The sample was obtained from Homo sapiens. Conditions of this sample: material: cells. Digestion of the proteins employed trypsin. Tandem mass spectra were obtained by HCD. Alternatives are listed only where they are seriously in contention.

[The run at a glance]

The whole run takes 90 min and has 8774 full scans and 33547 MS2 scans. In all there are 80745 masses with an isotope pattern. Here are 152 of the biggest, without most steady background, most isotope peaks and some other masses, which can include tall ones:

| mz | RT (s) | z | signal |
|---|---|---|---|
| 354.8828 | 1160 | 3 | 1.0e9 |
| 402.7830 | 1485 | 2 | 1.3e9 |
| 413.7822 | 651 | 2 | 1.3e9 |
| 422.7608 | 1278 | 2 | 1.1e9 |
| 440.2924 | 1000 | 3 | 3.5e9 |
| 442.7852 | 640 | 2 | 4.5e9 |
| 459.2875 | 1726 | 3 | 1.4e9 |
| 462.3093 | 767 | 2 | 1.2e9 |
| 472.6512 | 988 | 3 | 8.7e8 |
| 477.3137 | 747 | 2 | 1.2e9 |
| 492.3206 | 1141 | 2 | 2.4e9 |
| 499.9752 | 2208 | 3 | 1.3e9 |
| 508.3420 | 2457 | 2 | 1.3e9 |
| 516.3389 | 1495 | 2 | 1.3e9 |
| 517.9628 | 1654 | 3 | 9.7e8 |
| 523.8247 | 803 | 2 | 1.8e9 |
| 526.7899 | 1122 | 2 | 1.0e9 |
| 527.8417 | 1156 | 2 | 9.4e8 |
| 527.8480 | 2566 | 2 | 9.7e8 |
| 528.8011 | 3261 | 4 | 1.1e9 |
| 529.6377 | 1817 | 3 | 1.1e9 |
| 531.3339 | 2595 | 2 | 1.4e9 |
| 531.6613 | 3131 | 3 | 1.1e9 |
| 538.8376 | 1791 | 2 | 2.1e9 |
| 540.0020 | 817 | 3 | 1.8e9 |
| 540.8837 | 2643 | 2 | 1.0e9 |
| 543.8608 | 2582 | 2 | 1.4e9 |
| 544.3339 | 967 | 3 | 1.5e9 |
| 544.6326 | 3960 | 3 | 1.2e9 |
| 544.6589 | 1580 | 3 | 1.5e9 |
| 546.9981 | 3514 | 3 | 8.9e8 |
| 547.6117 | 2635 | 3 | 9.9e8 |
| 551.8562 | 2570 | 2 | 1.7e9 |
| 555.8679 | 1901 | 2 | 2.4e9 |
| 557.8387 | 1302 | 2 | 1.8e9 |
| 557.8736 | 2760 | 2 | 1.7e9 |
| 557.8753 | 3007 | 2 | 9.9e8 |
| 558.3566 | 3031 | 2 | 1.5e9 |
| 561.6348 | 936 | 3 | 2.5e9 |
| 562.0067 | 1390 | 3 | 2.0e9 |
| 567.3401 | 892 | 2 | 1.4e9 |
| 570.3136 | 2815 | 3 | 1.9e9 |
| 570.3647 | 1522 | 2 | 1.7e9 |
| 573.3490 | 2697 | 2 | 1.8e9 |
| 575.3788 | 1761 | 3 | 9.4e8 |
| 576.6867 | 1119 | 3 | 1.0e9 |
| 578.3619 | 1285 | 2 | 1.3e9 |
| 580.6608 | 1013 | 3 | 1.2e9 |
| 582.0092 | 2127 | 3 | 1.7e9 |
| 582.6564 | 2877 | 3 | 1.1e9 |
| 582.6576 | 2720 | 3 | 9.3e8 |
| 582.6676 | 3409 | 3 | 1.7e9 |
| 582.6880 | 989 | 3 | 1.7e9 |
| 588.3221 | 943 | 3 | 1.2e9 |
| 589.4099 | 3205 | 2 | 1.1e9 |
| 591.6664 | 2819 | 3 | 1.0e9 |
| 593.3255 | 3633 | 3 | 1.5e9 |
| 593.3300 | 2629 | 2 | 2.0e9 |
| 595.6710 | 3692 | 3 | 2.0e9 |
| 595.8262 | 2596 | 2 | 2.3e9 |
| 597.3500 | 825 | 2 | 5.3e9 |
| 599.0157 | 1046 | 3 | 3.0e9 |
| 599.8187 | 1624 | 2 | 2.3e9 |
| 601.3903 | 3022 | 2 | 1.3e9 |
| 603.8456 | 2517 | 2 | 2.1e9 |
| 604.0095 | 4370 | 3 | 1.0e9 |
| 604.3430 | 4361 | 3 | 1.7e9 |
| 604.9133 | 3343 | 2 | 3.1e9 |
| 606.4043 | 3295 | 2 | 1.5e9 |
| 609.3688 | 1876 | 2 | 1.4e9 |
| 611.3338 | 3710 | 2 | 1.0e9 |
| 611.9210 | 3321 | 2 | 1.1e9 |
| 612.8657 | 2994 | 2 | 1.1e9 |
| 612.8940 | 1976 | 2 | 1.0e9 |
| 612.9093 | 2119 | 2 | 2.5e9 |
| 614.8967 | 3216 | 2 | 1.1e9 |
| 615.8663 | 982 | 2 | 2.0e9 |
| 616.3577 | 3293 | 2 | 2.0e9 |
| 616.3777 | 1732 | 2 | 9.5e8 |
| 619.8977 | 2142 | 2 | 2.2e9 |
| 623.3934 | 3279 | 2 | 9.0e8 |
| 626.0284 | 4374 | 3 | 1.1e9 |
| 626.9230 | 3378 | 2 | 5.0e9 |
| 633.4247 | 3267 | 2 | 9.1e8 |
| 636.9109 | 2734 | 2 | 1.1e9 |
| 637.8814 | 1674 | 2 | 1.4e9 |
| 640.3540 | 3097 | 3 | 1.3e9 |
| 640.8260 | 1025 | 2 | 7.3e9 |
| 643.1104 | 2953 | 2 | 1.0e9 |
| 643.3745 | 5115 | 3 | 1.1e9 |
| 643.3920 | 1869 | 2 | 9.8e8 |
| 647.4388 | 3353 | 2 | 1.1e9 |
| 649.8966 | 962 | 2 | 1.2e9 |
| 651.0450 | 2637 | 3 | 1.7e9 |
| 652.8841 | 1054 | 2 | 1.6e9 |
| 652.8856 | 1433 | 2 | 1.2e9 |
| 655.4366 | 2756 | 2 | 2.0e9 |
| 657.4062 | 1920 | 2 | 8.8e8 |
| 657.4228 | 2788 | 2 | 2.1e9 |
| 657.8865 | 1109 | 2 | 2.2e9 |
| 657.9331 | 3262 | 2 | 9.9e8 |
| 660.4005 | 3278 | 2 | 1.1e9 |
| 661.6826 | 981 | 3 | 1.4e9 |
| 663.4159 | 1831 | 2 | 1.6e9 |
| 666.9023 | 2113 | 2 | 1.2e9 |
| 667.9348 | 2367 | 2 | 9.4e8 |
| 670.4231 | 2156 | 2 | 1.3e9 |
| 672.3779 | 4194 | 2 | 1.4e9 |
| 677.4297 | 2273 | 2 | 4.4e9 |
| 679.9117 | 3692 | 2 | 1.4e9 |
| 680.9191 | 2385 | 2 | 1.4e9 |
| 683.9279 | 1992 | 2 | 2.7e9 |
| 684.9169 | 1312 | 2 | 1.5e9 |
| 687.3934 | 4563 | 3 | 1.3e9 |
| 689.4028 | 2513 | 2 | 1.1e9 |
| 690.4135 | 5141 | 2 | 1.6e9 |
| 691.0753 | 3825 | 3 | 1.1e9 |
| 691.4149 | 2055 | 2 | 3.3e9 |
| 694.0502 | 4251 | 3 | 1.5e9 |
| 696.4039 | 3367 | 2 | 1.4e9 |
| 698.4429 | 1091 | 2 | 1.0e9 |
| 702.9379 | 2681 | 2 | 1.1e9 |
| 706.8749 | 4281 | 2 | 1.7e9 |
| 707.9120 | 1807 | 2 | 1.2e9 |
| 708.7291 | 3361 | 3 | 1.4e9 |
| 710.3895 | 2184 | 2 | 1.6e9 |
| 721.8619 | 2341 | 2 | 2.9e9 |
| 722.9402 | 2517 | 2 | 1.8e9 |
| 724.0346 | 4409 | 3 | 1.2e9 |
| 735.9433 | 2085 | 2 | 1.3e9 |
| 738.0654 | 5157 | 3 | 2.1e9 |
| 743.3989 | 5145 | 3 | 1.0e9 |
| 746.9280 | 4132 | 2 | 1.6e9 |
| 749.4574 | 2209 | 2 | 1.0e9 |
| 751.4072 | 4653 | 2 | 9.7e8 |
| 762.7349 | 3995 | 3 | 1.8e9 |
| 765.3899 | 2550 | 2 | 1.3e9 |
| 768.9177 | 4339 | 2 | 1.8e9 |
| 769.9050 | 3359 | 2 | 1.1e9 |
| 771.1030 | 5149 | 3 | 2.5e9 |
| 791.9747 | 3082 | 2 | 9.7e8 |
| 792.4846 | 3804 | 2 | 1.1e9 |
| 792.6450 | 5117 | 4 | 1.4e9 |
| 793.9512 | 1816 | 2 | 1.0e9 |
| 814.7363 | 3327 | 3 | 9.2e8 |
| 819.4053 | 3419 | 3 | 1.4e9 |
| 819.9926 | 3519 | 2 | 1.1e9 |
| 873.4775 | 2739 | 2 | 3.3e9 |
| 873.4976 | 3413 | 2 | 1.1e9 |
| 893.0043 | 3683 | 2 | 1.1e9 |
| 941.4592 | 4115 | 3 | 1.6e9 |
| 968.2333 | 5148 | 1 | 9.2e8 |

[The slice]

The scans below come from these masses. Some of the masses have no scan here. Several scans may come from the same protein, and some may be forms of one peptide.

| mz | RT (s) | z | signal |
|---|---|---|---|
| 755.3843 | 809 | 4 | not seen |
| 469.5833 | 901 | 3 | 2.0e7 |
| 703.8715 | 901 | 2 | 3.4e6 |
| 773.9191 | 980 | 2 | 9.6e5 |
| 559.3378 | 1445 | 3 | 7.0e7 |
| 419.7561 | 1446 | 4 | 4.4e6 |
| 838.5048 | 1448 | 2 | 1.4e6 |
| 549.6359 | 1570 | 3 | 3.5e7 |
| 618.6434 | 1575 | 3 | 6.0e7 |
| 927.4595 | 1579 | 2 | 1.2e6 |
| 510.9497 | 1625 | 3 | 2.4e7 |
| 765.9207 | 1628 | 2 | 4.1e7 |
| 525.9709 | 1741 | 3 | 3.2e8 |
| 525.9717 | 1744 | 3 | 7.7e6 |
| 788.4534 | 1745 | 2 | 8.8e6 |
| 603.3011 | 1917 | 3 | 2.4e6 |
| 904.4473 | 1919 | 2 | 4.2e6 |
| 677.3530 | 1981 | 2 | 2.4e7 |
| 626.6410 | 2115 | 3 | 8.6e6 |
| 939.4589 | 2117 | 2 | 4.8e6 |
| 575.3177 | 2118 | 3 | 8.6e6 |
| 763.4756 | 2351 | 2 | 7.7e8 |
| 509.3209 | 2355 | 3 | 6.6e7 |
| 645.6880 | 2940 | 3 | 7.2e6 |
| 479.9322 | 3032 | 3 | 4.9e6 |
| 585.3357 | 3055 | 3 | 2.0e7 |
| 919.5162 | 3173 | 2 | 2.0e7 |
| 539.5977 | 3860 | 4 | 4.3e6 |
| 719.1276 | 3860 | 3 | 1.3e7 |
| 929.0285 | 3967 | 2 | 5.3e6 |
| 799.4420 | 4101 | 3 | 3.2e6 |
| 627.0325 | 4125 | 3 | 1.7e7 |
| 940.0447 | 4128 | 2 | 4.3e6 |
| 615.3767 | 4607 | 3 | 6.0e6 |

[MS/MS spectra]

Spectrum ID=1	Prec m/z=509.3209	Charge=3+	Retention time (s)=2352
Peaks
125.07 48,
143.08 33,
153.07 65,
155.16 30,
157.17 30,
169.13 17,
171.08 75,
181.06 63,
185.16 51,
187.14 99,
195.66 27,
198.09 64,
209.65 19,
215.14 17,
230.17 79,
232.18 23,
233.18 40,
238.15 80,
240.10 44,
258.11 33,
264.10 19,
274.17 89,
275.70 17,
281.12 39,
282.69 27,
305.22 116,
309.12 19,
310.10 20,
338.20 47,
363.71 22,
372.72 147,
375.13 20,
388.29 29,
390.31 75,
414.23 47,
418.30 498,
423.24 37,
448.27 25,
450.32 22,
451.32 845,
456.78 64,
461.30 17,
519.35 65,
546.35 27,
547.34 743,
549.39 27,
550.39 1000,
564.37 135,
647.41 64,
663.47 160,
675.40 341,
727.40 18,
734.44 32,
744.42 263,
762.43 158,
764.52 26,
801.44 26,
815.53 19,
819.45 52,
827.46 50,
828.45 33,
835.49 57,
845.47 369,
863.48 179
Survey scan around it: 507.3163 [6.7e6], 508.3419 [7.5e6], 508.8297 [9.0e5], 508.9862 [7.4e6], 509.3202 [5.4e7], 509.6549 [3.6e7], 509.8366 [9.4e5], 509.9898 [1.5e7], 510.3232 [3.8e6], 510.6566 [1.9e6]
Interpreted peaks:
ion	m/z
y1+	451.32
y2+	550.39
y2++	275.70
y3+	663.47
y4+	764.52
b1+	418.30
b2+	547.34
b3+	675.40
b4+	762.43
b5+	863.48
b4-H2O+	744.42
b5-H2O+	845.47
a1+	390.31
a2+	519.35
a3+	647.41
a4+	734.44
a5+	835.49
internal TI-CO	187.14
internal TI	215.14
internal EQ-H2O	240.10
internal EQ	258.11
cleaved tag	305.22
Proposed sequence: [TMTpro]-LEQSTIVK[TMTpro] - 99%
Protein: Peptidyl-prolyl cis-trans isomerase FKBP4 (FKBP4, Q02790)

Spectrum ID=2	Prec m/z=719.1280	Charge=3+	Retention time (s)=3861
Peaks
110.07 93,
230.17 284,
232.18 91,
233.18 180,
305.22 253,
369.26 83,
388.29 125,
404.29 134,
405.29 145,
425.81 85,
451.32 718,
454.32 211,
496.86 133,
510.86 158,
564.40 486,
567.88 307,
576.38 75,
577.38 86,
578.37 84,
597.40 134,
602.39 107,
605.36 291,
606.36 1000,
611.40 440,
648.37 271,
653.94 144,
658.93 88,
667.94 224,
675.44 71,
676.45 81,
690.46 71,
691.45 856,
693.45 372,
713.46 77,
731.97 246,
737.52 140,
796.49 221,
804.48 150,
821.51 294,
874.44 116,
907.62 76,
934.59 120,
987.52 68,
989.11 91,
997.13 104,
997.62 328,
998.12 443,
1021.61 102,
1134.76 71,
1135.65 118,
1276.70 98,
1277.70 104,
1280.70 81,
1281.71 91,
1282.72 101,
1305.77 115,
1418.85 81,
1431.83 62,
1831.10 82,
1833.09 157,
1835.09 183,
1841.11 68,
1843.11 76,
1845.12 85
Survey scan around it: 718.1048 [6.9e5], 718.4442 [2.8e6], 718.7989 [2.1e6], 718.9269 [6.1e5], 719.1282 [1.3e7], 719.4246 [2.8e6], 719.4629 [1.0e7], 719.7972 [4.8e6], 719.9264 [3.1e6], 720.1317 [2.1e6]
Interpreted peaks:
ion	m/z
y1+	451.32
y2+	564.40
y3+	693.45
y4+	821.51
y5+	934.59
y9+	1305.77
y10+	1418.85
b1+	737.52
b1++	369.26
b2++	425.81
b3+	907.62
b3++	454.32
b4++	510.86
b5+	1134.76
b5++	567.88
b6++	611.40
b7++	667.94
b8++	731.97
b9++	796.49
y3-H2O+	675.44
y4-NH3+	804.48
b6-H2O++	602.39
b7-H2O++	658.93
precursor-NH3+++	713.46
cleaved tag	305.22
Proposed sequence: [TMTpro]-K[TMTpro]LGINSLQELK[TMTpro] - 99%
Protein: Tumor protein D52 (TPD52, P55327)

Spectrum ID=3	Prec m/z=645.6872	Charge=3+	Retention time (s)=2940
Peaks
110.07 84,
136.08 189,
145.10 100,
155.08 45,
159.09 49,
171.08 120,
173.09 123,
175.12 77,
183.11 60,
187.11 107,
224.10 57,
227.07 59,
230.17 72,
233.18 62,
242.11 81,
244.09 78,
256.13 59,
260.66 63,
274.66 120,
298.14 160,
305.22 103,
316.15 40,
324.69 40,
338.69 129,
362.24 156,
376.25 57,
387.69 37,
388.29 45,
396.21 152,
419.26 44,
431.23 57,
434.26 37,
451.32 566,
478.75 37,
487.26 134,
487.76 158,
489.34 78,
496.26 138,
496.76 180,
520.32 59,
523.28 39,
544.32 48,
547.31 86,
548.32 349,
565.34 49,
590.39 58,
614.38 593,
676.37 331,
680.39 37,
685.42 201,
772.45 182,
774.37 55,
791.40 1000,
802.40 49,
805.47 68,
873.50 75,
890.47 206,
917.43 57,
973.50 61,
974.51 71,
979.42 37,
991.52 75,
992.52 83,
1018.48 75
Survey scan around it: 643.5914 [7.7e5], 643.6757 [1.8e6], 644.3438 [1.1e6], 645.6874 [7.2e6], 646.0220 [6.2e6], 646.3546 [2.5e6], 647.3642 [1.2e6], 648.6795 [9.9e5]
Interpreted peaks:
ion	m/z
y1+	451.32
y2+	614.38
y3+	685.42
y4+	772.45
y5+	873.50
b1+	362.24
b2+	548.32
b3+	676.37
b4+	791.40
b5+	890.47
b6+	991.52
b4-NH3+	774.37
b6-H2O+	973.50
a2+	520.32
internal TA-CO	145.10
internal TA-H2O	155.08
internal TA	173.09
internal QD	244.09
internal DVT-H2O	298.14
internal DVT	316.15
imm. Y	136.08
imm. W	159.09
cleaved tag	305.22
b6-H2O+ M+1	974.51
b6+ M+1	992.52
Proposed sequence: [TMTpro]-GWQDVTATSAYK[TMTpro] - 99%
Protein: Tumor protein D52 (TPD52, P55327)

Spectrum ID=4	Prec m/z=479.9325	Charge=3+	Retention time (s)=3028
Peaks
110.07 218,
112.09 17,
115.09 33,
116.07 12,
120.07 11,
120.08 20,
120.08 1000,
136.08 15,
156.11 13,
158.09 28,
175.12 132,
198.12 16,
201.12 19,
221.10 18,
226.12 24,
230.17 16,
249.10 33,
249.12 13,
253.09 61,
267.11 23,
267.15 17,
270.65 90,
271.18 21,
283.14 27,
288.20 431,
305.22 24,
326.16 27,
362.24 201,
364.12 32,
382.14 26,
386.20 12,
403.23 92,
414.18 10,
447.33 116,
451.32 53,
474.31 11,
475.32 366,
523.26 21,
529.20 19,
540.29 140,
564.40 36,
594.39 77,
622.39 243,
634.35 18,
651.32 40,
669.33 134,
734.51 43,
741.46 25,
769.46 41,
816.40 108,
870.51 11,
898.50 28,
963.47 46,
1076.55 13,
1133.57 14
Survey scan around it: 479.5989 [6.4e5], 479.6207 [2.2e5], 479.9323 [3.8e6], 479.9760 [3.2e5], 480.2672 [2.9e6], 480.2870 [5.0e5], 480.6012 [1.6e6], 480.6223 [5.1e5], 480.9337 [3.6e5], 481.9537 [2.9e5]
Interpreted peaks:
ion	m/z
y1+	175.12
y2+	288.20
y3+	403.23
y4+	540.29
y4++	270.65
y5+	669.33
y6+	816.40
y7+	963.47
y8+	1076.55
b1+	362.24
b2+	475.32
b3+	622.39
b4+	769.46
b5+	898.50
y1-NH3+	158.09
y2-NH3+	271.18
y3-NH3+	386.20
y4-NH3+	523.26
y5-H2O+	651.32
y5-H2O++	326.16
a2+	447.33
a3+	594.39
a4+	741.46
a5+	870.51
internal EH-H2O	249.10
internal HD	253.09
internal EH	267.11
internal EHD-H2O	364.12
internal EHD	382.14
internal FEH	414.18
internal FEHD	529.20
imm. H	110.07
imm. R-NH3	112.09
imm. F	120.08
cleaved tag	305.22
Proposed sequence: [TMTpro]-GLFFEHDLR - 99%
Protein: Protein CASC3 (CASC3, O15234)

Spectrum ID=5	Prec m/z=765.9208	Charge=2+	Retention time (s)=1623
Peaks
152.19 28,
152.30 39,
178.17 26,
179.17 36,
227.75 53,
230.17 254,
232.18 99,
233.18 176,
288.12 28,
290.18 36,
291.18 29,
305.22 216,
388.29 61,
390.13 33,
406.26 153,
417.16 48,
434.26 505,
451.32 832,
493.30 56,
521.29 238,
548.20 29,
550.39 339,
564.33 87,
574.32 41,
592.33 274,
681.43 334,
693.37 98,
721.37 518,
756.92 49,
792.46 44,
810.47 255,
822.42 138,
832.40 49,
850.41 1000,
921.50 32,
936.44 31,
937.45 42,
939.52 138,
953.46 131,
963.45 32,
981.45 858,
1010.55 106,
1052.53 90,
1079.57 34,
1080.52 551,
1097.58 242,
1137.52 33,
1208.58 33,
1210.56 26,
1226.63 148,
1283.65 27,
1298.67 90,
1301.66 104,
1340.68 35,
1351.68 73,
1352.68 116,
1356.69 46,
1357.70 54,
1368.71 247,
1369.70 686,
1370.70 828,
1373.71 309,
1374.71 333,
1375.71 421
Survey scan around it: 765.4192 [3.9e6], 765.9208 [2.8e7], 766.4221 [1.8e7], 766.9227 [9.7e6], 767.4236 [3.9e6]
Interpreted peaks:
ion	m/z
y1+	451.32
y2+	550.39
y3+	681.43
y4+	810.47
y5+	939.52
y6+	1010.55
y7+	1097.58
b1+	434.26
b2+	521.29
b3+	592.33
b4+	721.37
b5+	850.41
b6+	981.45
b7+	1080.52
y4-H2O+	792.46
y5-H2O+	921.50
y7-H2O+	1079.57
b3-H2O+	574.32
b5-H2O+	832.40
b6-H2O+	963.45
a1+	406.26
a2+	493.30
a3+	564.33
a4+	693.37
a5+	822.42
a6+	953.46
a7+	1052.53
precursor-H2O++	756.92
internal SAE	288.12
internal EEM	390.13
internal SAEE	417.16
cleaved tag	305.22
Proposed sequence: [TMTpro]-ESAEEMVK[TMTpro] - 99%
Protein: ESF1 homolog (ESF1, Q9H501)

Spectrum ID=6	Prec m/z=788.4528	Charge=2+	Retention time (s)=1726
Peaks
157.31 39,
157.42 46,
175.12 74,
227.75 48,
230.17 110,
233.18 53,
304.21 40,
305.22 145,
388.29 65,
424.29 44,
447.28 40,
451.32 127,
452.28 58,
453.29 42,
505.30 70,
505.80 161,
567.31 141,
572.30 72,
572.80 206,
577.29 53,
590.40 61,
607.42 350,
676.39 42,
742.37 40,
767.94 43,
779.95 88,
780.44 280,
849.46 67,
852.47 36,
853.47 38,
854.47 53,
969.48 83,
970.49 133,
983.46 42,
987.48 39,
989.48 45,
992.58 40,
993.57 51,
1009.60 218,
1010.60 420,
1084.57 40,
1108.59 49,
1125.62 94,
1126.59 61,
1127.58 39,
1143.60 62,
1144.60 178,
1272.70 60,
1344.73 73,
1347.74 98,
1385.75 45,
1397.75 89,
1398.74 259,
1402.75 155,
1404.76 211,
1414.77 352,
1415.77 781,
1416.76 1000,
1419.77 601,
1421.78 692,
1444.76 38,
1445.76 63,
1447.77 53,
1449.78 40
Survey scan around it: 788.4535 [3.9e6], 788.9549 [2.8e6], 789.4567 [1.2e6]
Interpreted peaks:
ion	m/z
y1+	451.32
y2+	607.42
y6+	1009.60
y6++	505.30
b1+	452.28
b2+	567.31
b5+	854.47
b6+	969.48
y2-NH3+	590.40
y6-NH3+	992.58
a1+	424.29
precursor-NH3++	779.95
cleaved tag	305.22
Proposed sequence: [TMTpro]-FDSSLDRK[TMTpro] - 90%
Protein: Peptidyl-prolyl cis-trans isomerase FKBP4 (FKBP4, Q02790)

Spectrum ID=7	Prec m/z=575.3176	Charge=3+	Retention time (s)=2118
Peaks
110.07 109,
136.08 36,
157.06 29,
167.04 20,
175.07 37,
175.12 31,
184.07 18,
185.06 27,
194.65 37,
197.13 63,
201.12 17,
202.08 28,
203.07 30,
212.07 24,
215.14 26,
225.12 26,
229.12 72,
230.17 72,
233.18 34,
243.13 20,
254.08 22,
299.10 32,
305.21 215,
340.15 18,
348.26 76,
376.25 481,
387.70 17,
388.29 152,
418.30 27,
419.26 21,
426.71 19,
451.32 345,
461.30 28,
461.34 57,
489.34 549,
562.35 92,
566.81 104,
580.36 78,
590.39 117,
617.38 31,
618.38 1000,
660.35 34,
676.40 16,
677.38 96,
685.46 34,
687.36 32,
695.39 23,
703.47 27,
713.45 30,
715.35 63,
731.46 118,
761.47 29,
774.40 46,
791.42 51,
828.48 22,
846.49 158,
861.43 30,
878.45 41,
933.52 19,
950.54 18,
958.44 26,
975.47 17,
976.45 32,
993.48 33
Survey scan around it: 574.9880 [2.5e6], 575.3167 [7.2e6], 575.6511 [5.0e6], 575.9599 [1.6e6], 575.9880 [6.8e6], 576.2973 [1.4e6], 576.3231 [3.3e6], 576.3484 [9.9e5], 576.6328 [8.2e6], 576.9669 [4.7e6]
Interpreted peaks:
ion	m/z
y1+	451.32
y2+	580.36
y3+	677.38
y4+	791.42
y5+	878.45
y6+	993.48
b1+	376.25
b2+	489.34
b3+	618.38
b4+	731.46
b5+	846.49
b6+	933.52
y2-H2O+	562.35
y3-NH3+	660.35
y4-NH3+	774.40
y4-NH3++	387.70
y5-NH3+	861.43
y6-H2O+	975.47
y6-NH3+	976.45
b4-H2O+	713.45
b5-H2O+	828.48
a1+	348.26
a2+	461.34
a3+	590.39
a4+	703.47
internal DS-CO	175.07
internal NN[Ammonia-loss]-CO	184.07
internal DS-H2O	185.06
internal LD-CO	201.12
internal SN	202.08
internal DS	203.07
internal NN[Ammonia-loss]	212.07
internal LE-CO	215.14
internal LE-H2O	225.12
internal LD	229.12
internal LE	243.13
internal SNN[Ammonia-loss]	299.10
cleaved tag	305.21
Proposed sequence: [TMTpro]-ALELDSNN[Ammonia-loss]EK[TMTpro] - 70%; else [TMTpro]-ALELDSN[Ammonia-loss]NEK[TMTpro] - 5%
Protein: Peptidyl-prolyl cis-trans isomerase FKBP4 (FKBP4, Q02790), if the peptide is right

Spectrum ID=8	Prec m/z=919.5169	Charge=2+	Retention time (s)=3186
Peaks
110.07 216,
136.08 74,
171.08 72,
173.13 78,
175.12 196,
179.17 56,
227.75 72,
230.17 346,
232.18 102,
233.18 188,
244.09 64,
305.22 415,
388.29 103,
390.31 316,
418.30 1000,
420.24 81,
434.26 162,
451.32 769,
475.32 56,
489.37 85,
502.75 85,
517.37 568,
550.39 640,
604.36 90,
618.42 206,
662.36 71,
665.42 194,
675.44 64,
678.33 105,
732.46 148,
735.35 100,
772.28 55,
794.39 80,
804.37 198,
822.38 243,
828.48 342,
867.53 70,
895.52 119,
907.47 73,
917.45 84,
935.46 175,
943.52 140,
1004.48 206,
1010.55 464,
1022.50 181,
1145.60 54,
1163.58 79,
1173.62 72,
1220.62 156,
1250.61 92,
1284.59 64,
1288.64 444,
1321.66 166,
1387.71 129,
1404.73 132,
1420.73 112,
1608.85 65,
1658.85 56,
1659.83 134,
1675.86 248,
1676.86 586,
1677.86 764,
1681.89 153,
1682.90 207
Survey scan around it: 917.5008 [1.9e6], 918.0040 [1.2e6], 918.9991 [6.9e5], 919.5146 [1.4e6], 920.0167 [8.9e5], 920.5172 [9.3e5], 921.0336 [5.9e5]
Interpreted peaks:
ion	m/z
y1+	451.32
y2+	550.39
y3+	665.42
y4+	828.48
y5+	943.52
y7+	1163.58
y8+	1220.62
y9+	1321.66
y10+	1420.73
b1+	418.30
b2+	517.37
b3+	618.42
b4+	675.44
b5+	732.46
b6+	895.52
b7+	1010.55
b8+	1173.62
b9+	1288.64
b10+	1387.71
a1+	390.31
a2+	489.37
a6+	867.53
imm. Y	136.08
cleaved tag	305.22
Proposed sequence: [TMTpro]-LVTGGYDYDVK[TMTpro] - 99%
Protein: WD repeat-containing protein 70 (WDR70, Q9NW82)

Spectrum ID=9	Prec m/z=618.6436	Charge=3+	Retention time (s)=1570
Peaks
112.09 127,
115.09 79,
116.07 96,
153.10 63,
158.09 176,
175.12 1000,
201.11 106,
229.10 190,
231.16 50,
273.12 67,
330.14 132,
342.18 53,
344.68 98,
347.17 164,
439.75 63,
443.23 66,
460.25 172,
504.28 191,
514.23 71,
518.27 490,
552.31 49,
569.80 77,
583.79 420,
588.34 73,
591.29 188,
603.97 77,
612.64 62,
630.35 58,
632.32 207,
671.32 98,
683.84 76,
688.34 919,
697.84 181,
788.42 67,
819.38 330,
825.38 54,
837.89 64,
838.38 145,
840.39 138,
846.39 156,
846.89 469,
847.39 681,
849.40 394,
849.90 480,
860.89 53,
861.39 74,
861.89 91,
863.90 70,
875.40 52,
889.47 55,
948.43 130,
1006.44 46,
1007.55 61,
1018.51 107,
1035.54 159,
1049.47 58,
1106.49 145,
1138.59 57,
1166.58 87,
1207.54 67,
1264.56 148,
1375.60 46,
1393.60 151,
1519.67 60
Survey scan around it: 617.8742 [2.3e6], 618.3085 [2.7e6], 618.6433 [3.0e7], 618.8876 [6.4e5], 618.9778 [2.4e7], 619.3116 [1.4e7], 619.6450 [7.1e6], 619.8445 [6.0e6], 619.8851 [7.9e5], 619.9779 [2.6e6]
Interpreted peaks:
ion	m/z
y1+	175.12
y3+	347.17
y4+	460.25
y5+	591.29
y6+	688.34
y6++	344.68
y7+	819.38
y8+	948.43
y9+	1049.47
y10+	1106.49
y11+	1207.54
y12+	1264.56
y13+	1393.60
b1++	231.16
b7+	1035.54
b7++	518.27
b8+	1166.58
b8++	583.79
b9++	632.32
b10++	697.84
y1-NH3+	158.09
y2-NH3+	273.12
y3-NH3+	330.14
y4-NH3+	443.23
y6-NH3+	671.32
y13-H2O+	1375.60
b3-NH3+	630.35
b5-NH3+	788.42
b6-NH3+	889.47
b7-NH3+	1018.51
a7+	1007.55
a8+	1138.59
precursor-H2O+++	612.64
internal MP-CO	201.11
internal MP	229.10
internal PMI	342.18
internal PMIGD	514.23
imm. R-NH3	112.09
Proposed sequence: [TMTpro]-REGTGTEMPMIGDR - 99%
Protein: Peptidyl-prolyl cis-trans isomerase FKBP4 (FKBP4, Q02790)

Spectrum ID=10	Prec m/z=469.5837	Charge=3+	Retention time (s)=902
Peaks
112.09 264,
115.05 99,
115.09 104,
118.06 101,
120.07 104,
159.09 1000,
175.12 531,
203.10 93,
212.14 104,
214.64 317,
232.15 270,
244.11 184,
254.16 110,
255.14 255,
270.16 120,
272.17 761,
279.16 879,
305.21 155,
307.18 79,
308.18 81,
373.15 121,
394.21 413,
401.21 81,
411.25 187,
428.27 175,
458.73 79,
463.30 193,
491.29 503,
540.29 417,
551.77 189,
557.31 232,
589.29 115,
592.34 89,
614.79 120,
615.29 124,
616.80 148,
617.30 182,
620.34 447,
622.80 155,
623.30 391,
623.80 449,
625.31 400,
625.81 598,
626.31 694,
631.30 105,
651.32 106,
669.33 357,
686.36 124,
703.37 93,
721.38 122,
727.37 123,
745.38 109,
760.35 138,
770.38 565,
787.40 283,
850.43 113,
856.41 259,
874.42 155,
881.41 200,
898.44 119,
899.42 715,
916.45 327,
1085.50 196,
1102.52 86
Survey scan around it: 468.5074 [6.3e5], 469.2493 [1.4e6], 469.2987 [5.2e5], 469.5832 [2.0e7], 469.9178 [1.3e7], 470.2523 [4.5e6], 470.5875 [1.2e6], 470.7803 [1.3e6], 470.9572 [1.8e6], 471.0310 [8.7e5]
Interpreted peaks:
ion	m/z
y1+	175.12
y2+	272.17
y3+	428.27
y3++	214.64
y4+	557.31
y4++	279.16
y5+	686.36
y6+	787.40
y6++	394.21
y7+	916.45
y7++	458.73
b1+	491.29
b2+	620.34
b3+	721.38
b4+	850.43
y2-H2O+	254.16
y2-NH3+	255.14
y3-NH3+	411.25
y4-NH3+	540.29
y4-H2O++	270.16
y5-NH3+	669.33
y6-NH3+	770.38
y7-H2O+	898.44
y7-NH3+	899.42
b3-H2O+	703.37
a1+	463.30
a2+	592.34
imm. R-NH3	112.09
imm. W	159.09
cleaved tag	305.21
Proposed sequence: [TMTpro]-WETEERPR - 99%
Protein: Peroxiredoxin-4 (PRDX4, Q13162)

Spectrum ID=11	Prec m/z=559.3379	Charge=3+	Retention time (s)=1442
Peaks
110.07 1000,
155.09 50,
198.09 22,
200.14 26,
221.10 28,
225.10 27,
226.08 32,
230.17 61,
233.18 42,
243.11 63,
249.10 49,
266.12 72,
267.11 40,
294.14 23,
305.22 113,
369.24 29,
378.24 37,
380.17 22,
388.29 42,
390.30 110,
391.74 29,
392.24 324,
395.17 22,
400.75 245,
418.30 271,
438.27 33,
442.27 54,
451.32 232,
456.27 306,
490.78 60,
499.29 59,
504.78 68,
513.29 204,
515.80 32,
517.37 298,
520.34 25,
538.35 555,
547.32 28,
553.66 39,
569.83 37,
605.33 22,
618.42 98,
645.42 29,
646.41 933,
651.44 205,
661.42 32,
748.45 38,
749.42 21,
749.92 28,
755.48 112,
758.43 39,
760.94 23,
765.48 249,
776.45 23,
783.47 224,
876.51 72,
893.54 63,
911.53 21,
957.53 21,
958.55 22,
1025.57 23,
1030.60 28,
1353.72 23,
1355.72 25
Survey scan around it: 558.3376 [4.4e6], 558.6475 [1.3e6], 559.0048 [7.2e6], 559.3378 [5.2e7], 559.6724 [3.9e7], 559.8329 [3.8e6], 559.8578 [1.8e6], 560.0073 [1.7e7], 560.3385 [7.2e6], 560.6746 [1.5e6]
Interpreted peaks:
ion	m/z
y1+	451.32
y2+	538.35
y3+	651.44
y4+	765.48
y5+	893.54
y6+	1030.60
y6++	515.80
b1+	418.30
b2+	517.37
b3+	646.41
b4+	783.47
b4++	392.24
b5+	911.53
b5++	456.27
b6+	1025.57
b6++	513.29
b7++	569.83
y2-H2O+	520.34
y4-NH3+	748.45
y5-NH3+	876.51
y5-H2O++	438.27
b6-NH3++	504.78
a1+	390.30
a3+	618.42
a4+	755.48
precursor-NH3+++	553.66
internal QN	243.11
internal EH-H2O	249.10
internal HQ	266.12
internal EH	267.11
internal HQN	380.17
internal EHQ	395.17
imm. H	110.07
cleaved tag	305.22
Proposed sequence: [TMTpro]-IVEHQNLSK[TMTpro] - 99%
Protein: ESF1 homolog (ESF1, Q9H501)

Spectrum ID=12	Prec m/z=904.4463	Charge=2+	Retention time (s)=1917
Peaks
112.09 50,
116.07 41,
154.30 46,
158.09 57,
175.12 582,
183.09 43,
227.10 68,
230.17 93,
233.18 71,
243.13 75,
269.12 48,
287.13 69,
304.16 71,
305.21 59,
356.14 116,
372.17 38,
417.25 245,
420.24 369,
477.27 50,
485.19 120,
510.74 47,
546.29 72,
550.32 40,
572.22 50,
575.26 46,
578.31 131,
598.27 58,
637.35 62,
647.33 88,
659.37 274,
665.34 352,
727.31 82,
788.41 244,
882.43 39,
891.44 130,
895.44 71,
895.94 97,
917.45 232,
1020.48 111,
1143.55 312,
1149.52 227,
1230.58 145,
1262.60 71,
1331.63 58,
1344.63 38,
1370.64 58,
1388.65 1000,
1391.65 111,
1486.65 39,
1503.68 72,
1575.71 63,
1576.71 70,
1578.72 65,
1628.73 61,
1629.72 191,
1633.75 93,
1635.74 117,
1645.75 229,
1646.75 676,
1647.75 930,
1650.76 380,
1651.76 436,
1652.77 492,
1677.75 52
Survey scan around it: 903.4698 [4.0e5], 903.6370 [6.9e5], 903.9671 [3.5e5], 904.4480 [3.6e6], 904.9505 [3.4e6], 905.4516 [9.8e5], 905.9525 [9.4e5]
Interpreted peaks:
ion	m/z
y1+	175.12
y2+	304.16
y3+	417.25
y4+	546.29
y5+	659.37
y6+	788.41
y7+	917.45
y9+	1143.55
y10+	1230.58
y11+	1331.63
y12+	1388.65
b1+	420.24
b2+	477.27
b3+	578.31
b4+	665.34
b6+	891.44
b7+	1020.48
b8+	1149.52
b9+	1262.60
b10+	1391.65
y1-NH3+	158.09
y2-NH3+	287.13
y12-H2O+	1370.64
b4-H2O+	647.33
a3+	550.32
a4+	637.35
precursor-H2O++	895.44
internal PE	227.10
internal EI	243.13
internal PEE	356.14
internal EEI	372.17
internal PEEE	485.19
internal PEEEI	598.27
internal PEEEIE	727.31
imm. R-NH3	112.09
cleaved tag	305.21
precursor-H2O++ M+1	895.94
Proposed sequence: [TMTpro]-DGTSPEEEIEIER - 99%
Protein: ESF1 homolog (ESF1, Q9H501)

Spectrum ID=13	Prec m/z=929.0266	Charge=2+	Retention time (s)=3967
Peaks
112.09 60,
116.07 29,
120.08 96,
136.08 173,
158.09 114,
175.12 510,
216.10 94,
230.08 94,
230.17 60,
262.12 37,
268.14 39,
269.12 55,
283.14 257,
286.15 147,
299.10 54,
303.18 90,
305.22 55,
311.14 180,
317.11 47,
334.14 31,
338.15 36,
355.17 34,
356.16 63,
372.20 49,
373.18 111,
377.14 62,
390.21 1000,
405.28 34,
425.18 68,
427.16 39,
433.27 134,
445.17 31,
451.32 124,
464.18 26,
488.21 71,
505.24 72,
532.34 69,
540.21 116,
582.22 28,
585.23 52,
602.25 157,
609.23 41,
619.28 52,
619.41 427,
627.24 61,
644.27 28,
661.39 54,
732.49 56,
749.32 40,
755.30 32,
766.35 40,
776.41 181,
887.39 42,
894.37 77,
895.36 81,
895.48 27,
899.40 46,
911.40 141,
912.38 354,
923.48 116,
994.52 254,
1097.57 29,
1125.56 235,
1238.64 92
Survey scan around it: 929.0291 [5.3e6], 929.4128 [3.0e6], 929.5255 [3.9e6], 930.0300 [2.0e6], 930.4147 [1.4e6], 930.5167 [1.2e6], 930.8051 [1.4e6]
Interpreted peaks:
ion	m/z
y1+	451.32
y3+	619.41
y4+	732.49
b1+	433.27
b2+	532.34
b3+	661.39
b4+	776.41
b5+	923.48
b6+	994.52
b7+	1125.56
b8+	1238.64
a1+	405.28
a5+	895.48
a7+	1097.57
imm. F	120.08
cleaved tag	305.22
Proposed sequence: [TMTpro]-QVEDFAMIPAK[TMTpro] - 99%
Protein: DNA-directed RNA polymerase III subunit RPC3 (POLR3C, Q9BUI4)

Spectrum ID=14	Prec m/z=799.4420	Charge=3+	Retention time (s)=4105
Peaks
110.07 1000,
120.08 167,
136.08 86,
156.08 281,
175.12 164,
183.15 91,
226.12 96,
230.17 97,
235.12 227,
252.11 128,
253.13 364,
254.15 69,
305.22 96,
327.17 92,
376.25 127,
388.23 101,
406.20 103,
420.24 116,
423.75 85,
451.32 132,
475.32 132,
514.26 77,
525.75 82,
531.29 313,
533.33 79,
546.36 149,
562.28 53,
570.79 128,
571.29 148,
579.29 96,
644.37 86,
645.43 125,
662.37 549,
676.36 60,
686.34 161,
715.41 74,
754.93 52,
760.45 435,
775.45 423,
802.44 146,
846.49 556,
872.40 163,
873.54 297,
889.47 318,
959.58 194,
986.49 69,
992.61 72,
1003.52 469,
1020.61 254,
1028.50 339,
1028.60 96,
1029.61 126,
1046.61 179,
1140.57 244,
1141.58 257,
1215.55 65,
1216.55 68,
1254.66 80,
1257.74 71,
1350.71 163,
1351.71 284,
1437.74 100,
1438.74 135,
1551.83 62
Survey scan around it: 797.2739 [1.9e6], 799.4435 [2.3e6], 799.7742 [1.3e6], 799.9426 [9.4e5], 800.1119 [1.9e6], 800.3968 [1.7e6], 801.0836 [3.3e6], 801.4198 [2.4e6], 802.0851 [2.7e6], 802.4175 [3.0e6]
Interpreted peaks:
ion	m/z
y1+	175.12
y5+	531.29
y6+	644.37
y7+	715.41
y8+	802.44
y9+	889.47
y10+	1003.52
y11+	1140.57
y11++	570.79
y13+	1350.71
y14+	1437.74
b1+	420.24
b2+	533.33
b3+	662.37
b4+	775.45
b5+	846.49
b6+	959.58
b7+	1046.61
y5-NH3+	514.26
y10-NH3+	986.49
y11-NH3++	562.28
b7-H2O+	1028.60
internal HN	252.11
imm. H	110.07
cleaved tag	305.22
y11++ M+1	571.29
y11+ M+1	1141.58
y14+ M+1	1438.74
Proposed sequence: [TMTpro]-DLELALSPIHNSSALPTTGR - 99%
Protein: Serine/threonine-protein kinase greatwall (MASTL, Q96GX5)

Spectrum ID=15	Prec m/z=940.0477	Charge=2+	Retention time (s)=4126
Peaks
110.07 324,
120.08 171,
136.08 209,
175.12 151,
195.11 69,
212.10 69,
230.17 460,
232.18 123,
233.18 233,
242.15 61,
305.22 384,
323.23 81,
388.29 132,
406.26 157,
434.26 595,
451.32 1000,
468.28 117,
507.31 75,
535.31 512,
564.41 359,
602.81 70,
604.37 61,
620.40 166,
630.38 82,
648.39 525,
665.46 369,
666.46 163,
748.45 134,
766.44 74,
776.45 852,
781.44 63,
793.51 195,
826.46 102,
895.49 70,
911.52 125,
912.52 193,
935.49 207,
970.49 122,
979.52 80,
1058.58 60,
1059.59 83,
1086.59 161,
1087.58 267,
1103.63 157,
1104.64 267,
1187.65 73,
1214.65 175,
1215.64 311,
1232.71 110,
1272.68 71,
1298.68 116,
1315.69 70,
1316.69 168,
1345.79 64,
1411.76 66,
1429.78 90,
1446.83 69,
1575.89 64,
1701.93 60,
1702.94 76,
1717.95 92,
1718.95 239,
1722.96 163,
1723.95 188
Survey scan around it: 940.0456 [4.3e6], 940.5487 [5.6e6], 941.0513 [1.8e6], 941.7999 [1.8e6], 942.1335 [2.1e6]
Interpreted peaks:
ion	m/z
y1+	451.32
y2+	564.41
y3+	665.46
y4+	793.51
y6+	1103.63
b1+	434.26
b2+	535.31
b3+	648.39
b4+	776.45
b6+	1086.59
b7+	1214.65
b8+	1315.69
b3-H2O+	630.38
b8-NH3+	1298.68
b9-NH3+	1411.76
a1+	406.26
a2+	507.31
a3+	620.40
a4+	748.45
a6+	1058.58
internal LQ	242.15
imm. F	120.08
imm. Y	136.08
cleaved tag	305.22
Proposed sequence: [TMTpro]-ETLQYFQTLK[TMTpro] - 99%
Protein: Geranylgeranyl transferase type-2 subunit alpha (RABGGTA, Q92696)

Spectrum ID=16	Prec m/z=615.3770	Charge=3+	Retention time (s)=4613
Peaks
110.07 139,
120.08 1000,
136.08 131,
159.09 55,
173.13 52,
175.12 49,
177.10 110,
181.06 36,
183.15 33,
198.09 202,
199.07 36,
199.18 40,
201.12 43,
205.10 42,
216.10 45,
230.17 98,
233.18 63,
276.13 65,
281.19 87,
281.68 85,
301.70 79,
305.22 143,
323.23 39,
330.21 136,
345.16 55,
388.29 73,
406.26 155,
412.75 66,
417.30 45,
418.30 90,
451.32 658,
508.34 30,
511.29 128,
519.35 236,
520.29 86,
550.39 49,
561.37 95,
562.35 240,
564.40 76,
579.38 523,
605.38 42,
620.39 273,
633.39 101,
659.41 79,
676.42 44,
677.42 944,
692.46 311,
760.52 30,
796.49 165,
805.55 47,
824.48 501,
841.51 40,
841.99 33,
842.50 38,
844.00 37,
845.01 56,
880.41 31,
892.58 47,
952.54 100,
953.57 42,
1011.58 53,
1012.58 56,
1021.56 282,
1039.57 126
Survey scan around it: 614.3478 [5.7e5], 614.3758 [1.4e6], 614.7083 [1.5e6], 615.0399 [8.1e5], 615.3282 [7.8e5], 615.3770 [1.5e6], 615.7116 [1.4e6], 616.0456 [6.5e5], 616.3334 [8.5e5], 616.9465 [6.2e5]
Interpreted peaks:
ion	m/z
y1+	451.32
y2+	579.38
y3+	692.46
y4+	805.55
y5+	892.58
b1+	406.26
b2+	519.35
b3+	620.39
b4+	677.42
b5+	824.48
b6+	952.54
b7+	1039.57
y2-H2O+	561.37
y2-NH3+	562.35
y2-NH3++	281.68
b4-H2O+	659.41
b7-H2O+	1021.56
a5+	796.49
a7+	1011.58
internal SL-CO	173.13
internal GF-CO	177.10
internal QS-H2O	198.09
internal SL	201.12
internal GF	205.10
internal QS	216.10
internal FQ	276.13
imm. F	120.08
cleaved tag	305.22
a7+ M+1	1012.58
Proposed sequence: [TMTpro]-TITGFQSLIQK[TMTpro] - 99%
Protein: Myotubularin-related protein 10 (MTMR10, Q9NXD2)

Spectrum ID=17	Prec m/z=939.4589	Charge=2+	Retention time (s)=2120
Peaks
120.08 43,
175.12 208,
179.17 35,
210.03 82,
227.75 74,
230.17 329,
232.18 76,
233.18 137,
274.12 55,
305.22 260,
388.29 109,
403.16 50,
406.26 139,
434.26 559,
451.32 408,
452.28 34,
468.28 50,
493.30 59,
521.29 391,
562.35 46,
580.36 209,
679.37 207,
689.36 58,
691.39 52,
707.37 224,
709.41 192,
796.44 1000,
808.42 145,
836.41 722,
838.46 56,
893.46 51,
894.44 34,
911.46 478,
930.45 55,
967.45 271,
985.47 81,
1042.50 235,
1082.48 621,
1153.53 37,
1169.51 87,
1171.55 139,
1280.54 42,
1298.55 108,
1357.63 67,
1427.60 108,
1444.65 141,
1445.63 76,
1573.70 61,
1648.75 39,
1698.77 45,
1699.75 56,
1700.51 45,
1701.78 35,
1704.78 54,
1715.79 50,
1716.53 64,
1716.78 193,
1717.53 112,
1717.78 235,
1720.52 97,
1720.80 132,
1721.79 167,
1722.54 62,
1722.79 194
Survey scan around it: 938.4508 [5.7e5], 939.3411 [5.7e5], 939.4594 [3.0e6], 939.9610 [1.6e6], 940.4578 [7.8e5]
Interpreted peaks:
ion	m/z
y1+	451.32
y2+	580.36
y3+	709.41
y4+	796.44
y5+	911.46
y6+	1042.50
y7+	1171.55
y8+	1357.63
y9+	1444.65
b1+	434.26
b2+	521.29
b3+	707.37
b4+	836.41
b5+	967.45
b6+	1082.48
b7+	1169.51
b8+	1298.55
b9+	1427.60
y2-H2O+	562.35
y3-H2O+	691.39
y5-H2O+	893.46
y5-NH3+	894.44
y7-H2O+	1153.53
b3-H2O+	689.36
b8-H2O+	1280.54
a1+	406.26
a2+	493.30
a3+	679.37
a4+	808.42
precursor-H2O++	930.45
internal SW	274.12
internal SWE	403.16
cleaved tag	305.22
Proposed sequence: [TMTpro]-ESWEMN[Deamidated]SEEK[TMTpro] - 99%
Protein: Peptidyl-prolyl cis-trans isomerase FKBP4 (FKBP4, Q02790)

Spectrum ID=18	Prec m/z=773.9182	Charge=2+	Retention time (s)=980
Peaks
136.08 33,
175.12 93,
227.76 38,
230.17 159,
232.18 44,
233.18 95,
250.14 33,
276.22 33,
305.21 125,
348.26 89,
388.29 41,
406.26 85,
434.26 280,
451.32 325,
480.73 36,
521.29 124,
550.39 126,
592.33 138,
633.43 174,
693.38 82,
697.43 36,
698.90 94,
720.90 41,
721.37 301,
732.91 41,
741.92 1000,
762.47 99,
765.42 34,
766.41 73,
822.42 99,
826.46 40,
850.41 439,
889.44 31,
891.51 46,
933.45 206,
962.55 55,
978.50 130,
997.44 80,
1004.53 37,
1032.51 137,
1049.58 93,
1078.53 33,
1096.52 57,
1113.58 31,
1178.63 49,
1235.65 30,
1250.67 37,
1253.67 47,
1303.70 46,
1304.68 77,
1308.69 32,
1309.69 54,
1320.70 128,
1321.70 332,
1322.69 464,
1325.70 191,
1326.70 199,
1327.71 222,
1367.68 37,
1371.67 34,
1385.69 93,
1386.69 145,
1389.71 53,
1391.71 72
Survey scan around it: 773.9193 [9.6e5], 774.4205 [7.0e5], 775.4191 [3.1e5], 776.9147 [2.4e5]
Compared with scan 5, the neutral mass is about 15.99 Da heavier. Shared peaks include scan 5's b1+, b2+, b3+, b4+, b5+, y1+ and y2+. Shifted by that mass: scan 5's b6+ to 997.44, b7+ to 1096.52, y3+ to 697.43, y4+ to 826.46, y7+ to 1113.58.
Interpreted peaks:
ion	m/z
y1+	451.32
y2+	550.39
y3+	697.43
y4+	826.46
y7+	1113.58
b1+	434.26
b2+	521.29
b3+	592.33
b4+	721.37
b5+	850.41
b6+	997.44
b7+	1096.52
y3-CH4SO+	633.43
y4-CH4SO+	762.47
y5-CH4SO+	891.51
y6-CH4SO+	962.55
y7-CH4SO+	1049.58
b6-CH4SO+	933.45
b7-CH4SO+	1032.51
a1+	406.26
a4+	693.38
a5+	822.42
precursor-CH4SO++	741.92
cleaved tag	305.21
Proposed sequence: [TMTpro]-ESAEEM[Oxidation]VK[TMTpro] - 99%
Protein: ESF1 homolog (ESF1, Q9H501)

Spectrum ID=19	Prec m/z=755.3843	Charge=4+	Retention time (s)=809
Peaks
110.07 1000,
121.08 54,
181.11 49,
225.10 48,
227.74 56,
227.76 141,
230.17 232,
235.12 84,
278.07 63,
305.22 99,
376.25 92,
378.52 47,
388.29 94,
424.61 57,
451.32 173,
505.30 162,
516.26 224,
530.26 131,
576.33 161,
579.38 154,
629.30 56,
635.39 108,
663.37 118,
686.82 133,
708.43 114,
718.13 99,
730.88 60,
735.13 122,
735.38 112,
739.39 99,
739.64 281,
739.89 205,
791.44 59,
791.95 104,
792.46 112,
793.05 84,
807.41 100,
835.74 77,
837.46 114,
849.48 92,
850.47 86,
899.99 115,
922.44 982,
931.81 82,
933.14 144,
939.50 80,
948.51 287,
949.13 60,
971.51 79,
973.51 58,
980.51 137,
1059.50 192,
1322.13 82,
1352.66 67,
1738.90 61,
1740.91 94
Interpreted peaks:
ion	m/z
y1+	451.32
y2+	579.38
y3+	708.43
y4+	837.46
y5++	635.39
y11++	980.51
y18++	1322.13
b1+	376.25
b2+	505.30
b3+	576.33
b4+	663.37
b6+	807.41
b7+	922.44
b8+	1059.50
b8++	530.26
b10++	629.30
b11++	686.82
y11-CH4SO++	948.51
y11-H2O++	971.51
precursor-CH4SO++++	739.39
internal HP	235.12
imm. H	110.07
cleaved tag	305.22
precursor-CH4SO++++ M+1	739.64
precursor-CH4SO++++ M+2	739.89
Proposed sequence: [TMTpro]-AEASSGDHPTDTEM[Oxidation]K[TMTpro]EEQK[TMTpro] - 99%
Protein: Peptidyl-prolyl cis-trans isomerase FKBP4 (FKBP4, Q02790)

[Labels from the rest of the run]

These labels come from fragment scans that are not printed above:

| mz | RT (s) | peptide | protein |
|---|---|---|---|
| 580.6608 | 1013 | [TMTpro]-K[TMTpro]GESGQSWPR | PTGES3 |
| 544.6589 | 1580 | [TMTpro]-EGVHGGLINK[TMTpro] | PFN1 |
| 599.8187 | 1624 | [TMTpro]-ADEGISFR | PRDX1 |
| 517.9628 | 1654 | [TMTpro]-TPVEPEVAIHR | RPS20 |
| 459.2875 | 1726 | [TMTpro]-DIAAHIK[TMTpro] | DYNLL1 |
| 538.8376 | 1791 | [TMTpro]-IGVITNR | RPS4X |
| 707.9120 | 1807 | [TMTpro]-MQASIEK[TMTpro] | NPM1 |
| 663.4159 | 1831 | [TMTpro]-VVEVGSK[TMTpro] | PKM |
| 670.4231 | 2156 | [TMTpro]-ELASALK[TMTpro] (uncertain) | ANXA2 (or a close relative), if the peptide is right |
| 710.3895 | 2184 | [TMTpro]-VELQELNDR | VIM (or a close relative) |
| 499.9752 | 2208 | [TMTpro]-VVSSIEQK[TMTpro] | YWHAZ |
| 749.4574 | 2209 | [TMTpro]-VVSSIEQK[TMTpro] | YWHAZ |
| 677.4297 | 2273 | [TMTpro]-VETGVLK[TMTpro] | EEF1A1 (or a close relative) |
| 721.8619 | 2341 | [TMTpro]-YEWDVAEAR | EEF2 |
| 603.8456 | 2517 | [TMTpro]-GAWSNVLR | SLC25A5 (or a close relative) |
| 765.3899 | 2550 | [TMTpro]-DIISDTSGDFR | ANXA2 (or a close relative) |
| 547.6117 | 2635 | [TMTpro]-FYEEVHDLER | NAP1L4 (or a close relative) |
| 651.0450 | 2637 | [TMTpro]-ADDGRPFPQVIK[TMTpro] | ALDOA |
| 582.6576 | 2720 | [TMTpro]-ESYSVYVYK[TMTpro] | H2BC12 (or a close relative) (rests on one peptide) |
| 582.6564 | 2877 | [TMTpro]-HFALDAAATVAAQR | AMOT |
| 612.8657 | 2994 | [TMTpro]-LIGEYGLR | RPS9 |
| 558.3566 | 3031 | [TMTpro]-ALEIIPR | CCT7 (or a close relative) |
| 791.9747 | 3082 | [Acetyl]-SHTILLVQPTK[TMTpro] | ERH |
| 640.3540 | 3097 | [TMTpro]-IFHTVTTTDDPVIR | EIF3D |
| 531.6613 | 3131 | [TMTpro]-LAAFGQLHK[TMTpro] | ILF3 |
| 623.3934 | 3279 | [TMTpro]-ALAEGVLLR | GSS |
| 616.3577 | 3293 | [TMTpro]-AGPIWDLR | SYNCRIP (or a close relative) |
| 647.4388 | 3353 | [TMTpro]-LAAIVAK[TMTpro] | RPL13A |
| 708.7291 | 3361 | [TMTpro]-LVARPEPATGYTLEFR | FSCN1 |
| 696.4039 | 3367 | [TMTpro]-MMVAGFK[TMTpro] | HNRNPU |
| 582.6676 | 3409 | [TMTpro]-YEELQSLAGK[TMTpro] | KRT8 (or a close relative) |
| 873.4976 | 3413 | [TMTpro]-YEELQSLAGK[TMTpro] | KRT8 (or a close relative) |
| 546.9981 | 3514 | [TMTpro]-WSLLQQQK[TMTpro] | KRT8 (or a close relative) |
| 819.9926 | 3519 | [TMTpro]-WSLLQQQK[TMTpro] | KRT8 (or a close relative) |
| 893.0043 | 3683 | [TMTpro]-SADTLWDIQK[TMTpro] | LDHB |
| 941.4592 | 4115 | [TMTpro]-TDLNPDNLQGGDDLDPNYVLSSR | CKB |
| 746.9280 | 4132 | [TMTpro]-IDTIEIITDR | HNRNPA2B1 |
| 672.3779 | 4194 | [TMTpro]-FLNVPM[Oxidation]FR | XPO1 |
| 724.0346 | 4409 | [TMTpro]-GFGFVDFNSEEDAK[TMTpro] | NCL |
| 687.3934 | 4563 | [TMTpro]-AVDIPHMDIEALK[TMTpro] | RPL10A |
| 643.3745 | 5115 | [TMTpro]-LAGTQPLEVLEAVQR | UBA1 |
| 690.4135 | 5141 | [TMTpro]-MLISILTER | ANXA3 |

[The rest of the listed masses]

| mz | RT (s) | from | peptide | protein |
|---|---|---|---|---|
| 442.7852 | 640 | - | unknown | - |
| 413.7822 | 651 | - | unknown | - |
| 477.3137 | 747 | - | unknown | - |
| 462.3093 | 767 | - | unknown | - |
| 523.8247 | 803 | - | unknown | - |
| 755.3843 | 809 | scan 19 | [TMTpro]-AEASSGDHPTDTEM[Oxidation]K[TMTpro]EEQK[TMTpro] | FKBP4 |
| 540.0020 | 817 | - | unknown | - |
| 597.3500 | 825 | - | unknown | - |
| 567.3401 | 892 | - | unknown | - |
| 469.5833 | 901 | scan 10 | [TMTpro]-WETEERPR | PRDX4 |
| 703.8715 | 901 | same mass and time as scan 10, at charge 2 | [TMTpro]-WETEERPR | PRDX4 |
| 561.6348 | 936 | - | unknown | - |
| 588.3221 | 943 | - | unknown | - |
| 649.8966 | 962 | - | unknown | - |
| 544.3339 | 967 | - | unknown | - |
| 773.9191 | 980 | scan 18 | [TMTpro]-ESAEEM[Oxidation]VK[TMTpro] | ESF1 |
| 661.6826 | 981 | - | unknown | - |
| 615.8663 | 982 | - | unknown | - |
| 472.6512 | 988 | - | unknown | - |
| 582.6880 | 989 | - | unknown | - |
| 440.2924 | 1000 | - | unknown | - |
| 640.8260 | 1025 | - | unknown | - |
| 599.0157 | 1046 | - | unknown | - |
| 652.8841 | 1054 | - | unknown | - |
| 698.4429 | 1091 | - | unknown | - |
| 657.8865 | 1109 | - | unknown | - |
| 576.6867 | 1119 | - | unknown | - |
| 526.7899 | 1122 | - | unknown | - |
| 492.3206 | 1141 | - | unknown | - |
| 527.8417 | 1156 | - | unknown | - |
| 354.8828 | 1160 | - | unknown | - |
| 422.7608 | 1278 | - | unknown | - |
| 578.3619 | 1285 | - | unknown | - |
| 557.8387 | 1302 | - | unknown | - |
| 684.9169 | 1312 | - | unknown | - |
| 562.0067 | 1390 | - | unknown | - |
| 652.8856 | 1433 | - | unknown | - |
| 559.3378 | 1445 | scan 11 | [TMTpro]-IVEHQNLSK[TMTpro] | ESF1 |
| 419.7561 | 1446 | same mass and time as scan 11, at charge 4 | [TMTpro]-IVEHQNLSK[TMTpro] | ESF1 |
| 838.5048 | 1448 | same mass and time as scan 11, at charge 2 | [TMTpro]-IVEHQNLSK[TMTpro] | ESF1 |
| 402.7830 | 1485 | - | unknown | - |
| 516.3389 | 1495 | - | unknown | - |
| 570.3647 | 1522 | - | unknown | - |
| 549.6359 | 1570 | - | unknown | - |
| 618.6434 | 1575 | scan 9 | [TMTpro]-REGTGTEMPMIGDR | FKBP4 |
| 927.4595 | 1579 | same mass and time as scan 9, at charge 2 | [TMTpro]-REGTGTEMPMIGDR | FKBP4 |
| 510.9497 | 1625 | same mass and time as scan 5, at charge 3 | [TMTpro]-ESAEEMVK[TMTpro] | ESF1 |
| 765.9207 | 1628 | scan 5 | [TMTpro]-ESAEEMVK[TMTpro] | ESF1 |
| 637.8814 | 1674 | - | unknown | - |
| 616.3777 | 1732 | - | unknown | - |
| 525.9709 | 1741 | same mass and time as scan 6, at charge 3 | [TMTpro]-FDSSLDRK[TMTpro] | FKBP4 |
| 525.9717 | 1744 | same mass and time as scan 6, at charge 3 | [TMTpro]-FDSSLDRK[TMTpro] | FKBP4 |
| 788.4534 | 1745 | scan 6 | [TMTpro]-FDSSLDRK[TMTpro] | FKBP4 |
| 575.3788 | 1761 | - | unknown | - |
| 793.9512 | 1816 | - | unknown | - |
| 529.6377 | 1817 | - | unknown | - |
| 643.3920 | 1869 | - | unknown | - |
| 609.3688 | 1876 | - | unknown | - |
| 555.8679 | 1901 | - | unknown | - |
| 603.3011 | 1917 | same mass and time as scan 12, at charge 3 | [TMTpro]-DGTSPEEEIEIER | ESF1 |
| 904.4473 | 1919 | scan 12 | [TMTpro]-DGTSPEEEIEIER | ESF1 |
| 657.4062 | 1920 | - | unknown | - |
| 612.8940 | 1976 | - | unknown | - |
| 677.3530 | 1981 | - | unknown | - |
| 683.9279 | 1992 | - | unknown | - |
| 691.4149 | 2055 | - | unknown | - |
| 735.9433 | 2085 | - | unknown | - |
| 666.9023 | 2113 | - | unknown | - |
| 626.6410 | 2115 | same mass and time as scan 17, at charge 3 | [TMTpro]-ESWEMN[Deamidated]SEEK[TMTpro] | FKBP4 |
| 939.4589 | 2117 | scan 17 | [TMTpro]-ESWEMN[Deamidated]SEEK[TMTpro] | FKBP4 |
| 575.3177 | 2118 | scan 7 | [TMTpro]-ALELDSNN[Ammonia-loss]EK[TMTpro] (uncertain) | FKBP4, if the peptide is right |
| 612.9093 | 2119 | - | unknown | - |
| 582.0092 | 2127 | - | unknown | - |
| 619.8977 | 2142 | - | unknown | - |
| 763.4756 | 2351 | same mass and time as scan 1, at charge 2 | [TMTpro]-LEQSTIVK[TMTpro] | FKBP4 |
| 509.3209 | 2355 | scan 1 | [TMTpro]-LEQSTIVK[TMTpro] | FKBP4 |
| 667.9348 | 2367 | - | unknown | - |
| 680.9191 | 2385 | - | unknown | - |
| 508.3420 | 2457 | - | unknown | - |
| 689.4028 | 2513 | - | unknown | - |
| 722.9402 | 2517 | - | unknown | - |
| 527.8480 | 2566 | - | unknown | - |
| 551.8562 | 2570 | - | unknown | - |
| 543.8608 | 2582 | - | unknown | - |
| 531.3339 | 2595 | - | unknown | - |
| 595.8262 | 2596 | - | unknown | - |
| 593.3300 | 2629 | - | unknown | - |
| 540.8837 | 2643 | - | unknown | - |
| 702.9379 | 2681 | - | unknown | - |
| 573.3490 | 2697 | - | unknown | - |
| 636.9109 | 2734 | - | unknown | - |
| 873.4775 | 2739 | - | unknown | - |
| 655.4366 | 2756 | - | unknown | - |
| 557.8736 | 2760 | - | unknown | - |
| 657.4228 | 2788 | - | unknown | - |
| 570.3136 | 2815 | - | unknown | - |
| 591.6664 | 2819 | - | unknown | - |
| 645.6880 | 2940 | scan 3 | [TMTpro]-GWQDVTATSAYK[TMTpro] | TPD52 |
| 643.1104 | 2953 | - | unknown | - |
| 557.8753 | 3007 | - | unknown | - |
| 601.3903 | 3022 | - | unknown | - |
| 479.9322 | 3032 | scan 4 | [TMTpro]-GLFFEHDLR | CASC3 |
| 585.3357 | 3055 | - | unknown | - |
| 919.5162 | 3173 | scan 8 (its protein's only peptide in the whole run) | [TMTpro]-LVTGGYDYDVK[TMTpro] | WDR70 (rests on one peptide) |
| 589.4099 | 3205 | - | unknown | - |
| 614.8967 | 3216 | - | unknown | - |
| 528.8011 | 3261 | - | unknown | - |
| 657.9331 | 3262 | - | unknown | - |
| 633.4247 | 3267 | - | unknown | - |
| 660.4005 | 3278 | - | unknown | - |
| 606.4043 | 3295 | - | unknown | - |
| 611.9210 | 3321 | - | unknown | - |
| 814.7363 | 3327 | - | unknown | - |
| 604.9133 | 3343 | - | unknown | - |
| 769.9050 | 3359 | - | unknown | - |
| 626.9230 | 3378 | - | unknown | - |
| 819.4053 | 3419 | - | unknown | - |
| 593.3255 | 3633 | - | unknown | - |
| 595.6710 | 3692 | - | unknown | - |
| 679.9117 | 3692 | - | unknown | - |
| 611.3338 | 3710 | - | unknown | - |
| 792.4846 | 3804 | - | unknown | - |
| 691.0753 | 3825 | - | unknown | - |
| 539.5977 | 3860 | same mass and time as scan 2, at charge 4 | [TMTpro]-K[TMTpro]LGINSLQELK[TMTpro] | TPD52 |
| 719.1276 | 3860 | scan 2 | [TMTpro]-K[TMTpro]LGINSLQELK[TMTpro] | TPD52 |
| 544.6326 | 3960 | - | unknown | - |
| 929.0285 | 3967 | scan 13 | [TMTpro]-QVEDFAMIPAK[TMTpro] | POLR3C |
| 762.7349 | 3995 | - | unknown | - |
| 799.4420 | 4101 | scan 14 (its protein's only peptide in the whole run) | [TMTpro]-DLELALSPIHNSSALPTTGR | MASTL (rests on one peptide) |
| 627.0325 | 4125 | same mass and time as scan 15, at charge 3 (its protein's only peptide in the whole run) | [TMTpro]-ETLQYFQTLK[TMTpro] | RABGGTA (rests on one peptide) |
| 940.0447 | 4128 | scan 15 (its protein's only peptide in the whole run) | [TMTpro]-ETLQYFQTLK[TMTpro] | RABGGTA (rests on one peptide) |
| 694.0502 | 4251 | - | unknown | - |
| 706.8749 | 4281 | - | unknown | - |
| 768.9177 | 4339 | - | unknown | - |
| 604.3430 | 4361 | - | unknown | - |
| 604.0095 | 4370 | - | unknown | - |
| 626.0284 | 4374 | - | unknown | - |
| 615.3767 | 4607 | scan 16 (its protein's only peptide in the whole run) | [TMTpro]-TITGFQSLIQK[TMTpro] | MTMR10 (rests on one peptide) |
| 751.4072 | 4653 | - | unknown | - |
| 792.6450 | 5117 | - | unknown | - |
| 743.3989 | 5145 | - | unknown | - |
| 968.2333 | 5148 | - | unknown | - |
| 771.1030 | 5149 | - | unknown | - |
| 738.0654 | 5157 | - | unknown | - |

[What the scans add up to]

- Scans 1, 6, 9, 17 and 19: 5 peptides of Peptidyl-prolyl cis-trans isomerase FKBP4 (FKBP4, Q02790). These scans cover residues 39-52, 67-74, 257-274 and 427-445 of its 459 residues. Scan 7 may belong here too.
- Scans 2 and 3: 2 peptides of Tumor protein D52 (TPD52, P55327). These scans cover residues 110-120 and 126-137 of its 224 residues.
- Scans 5, 11, 12 and 18: 3 peptides of ESF1 homolog (ESF1, Q9H501). These scans cover residues 613-620, 691-703 and 728-736 of its 851 residues.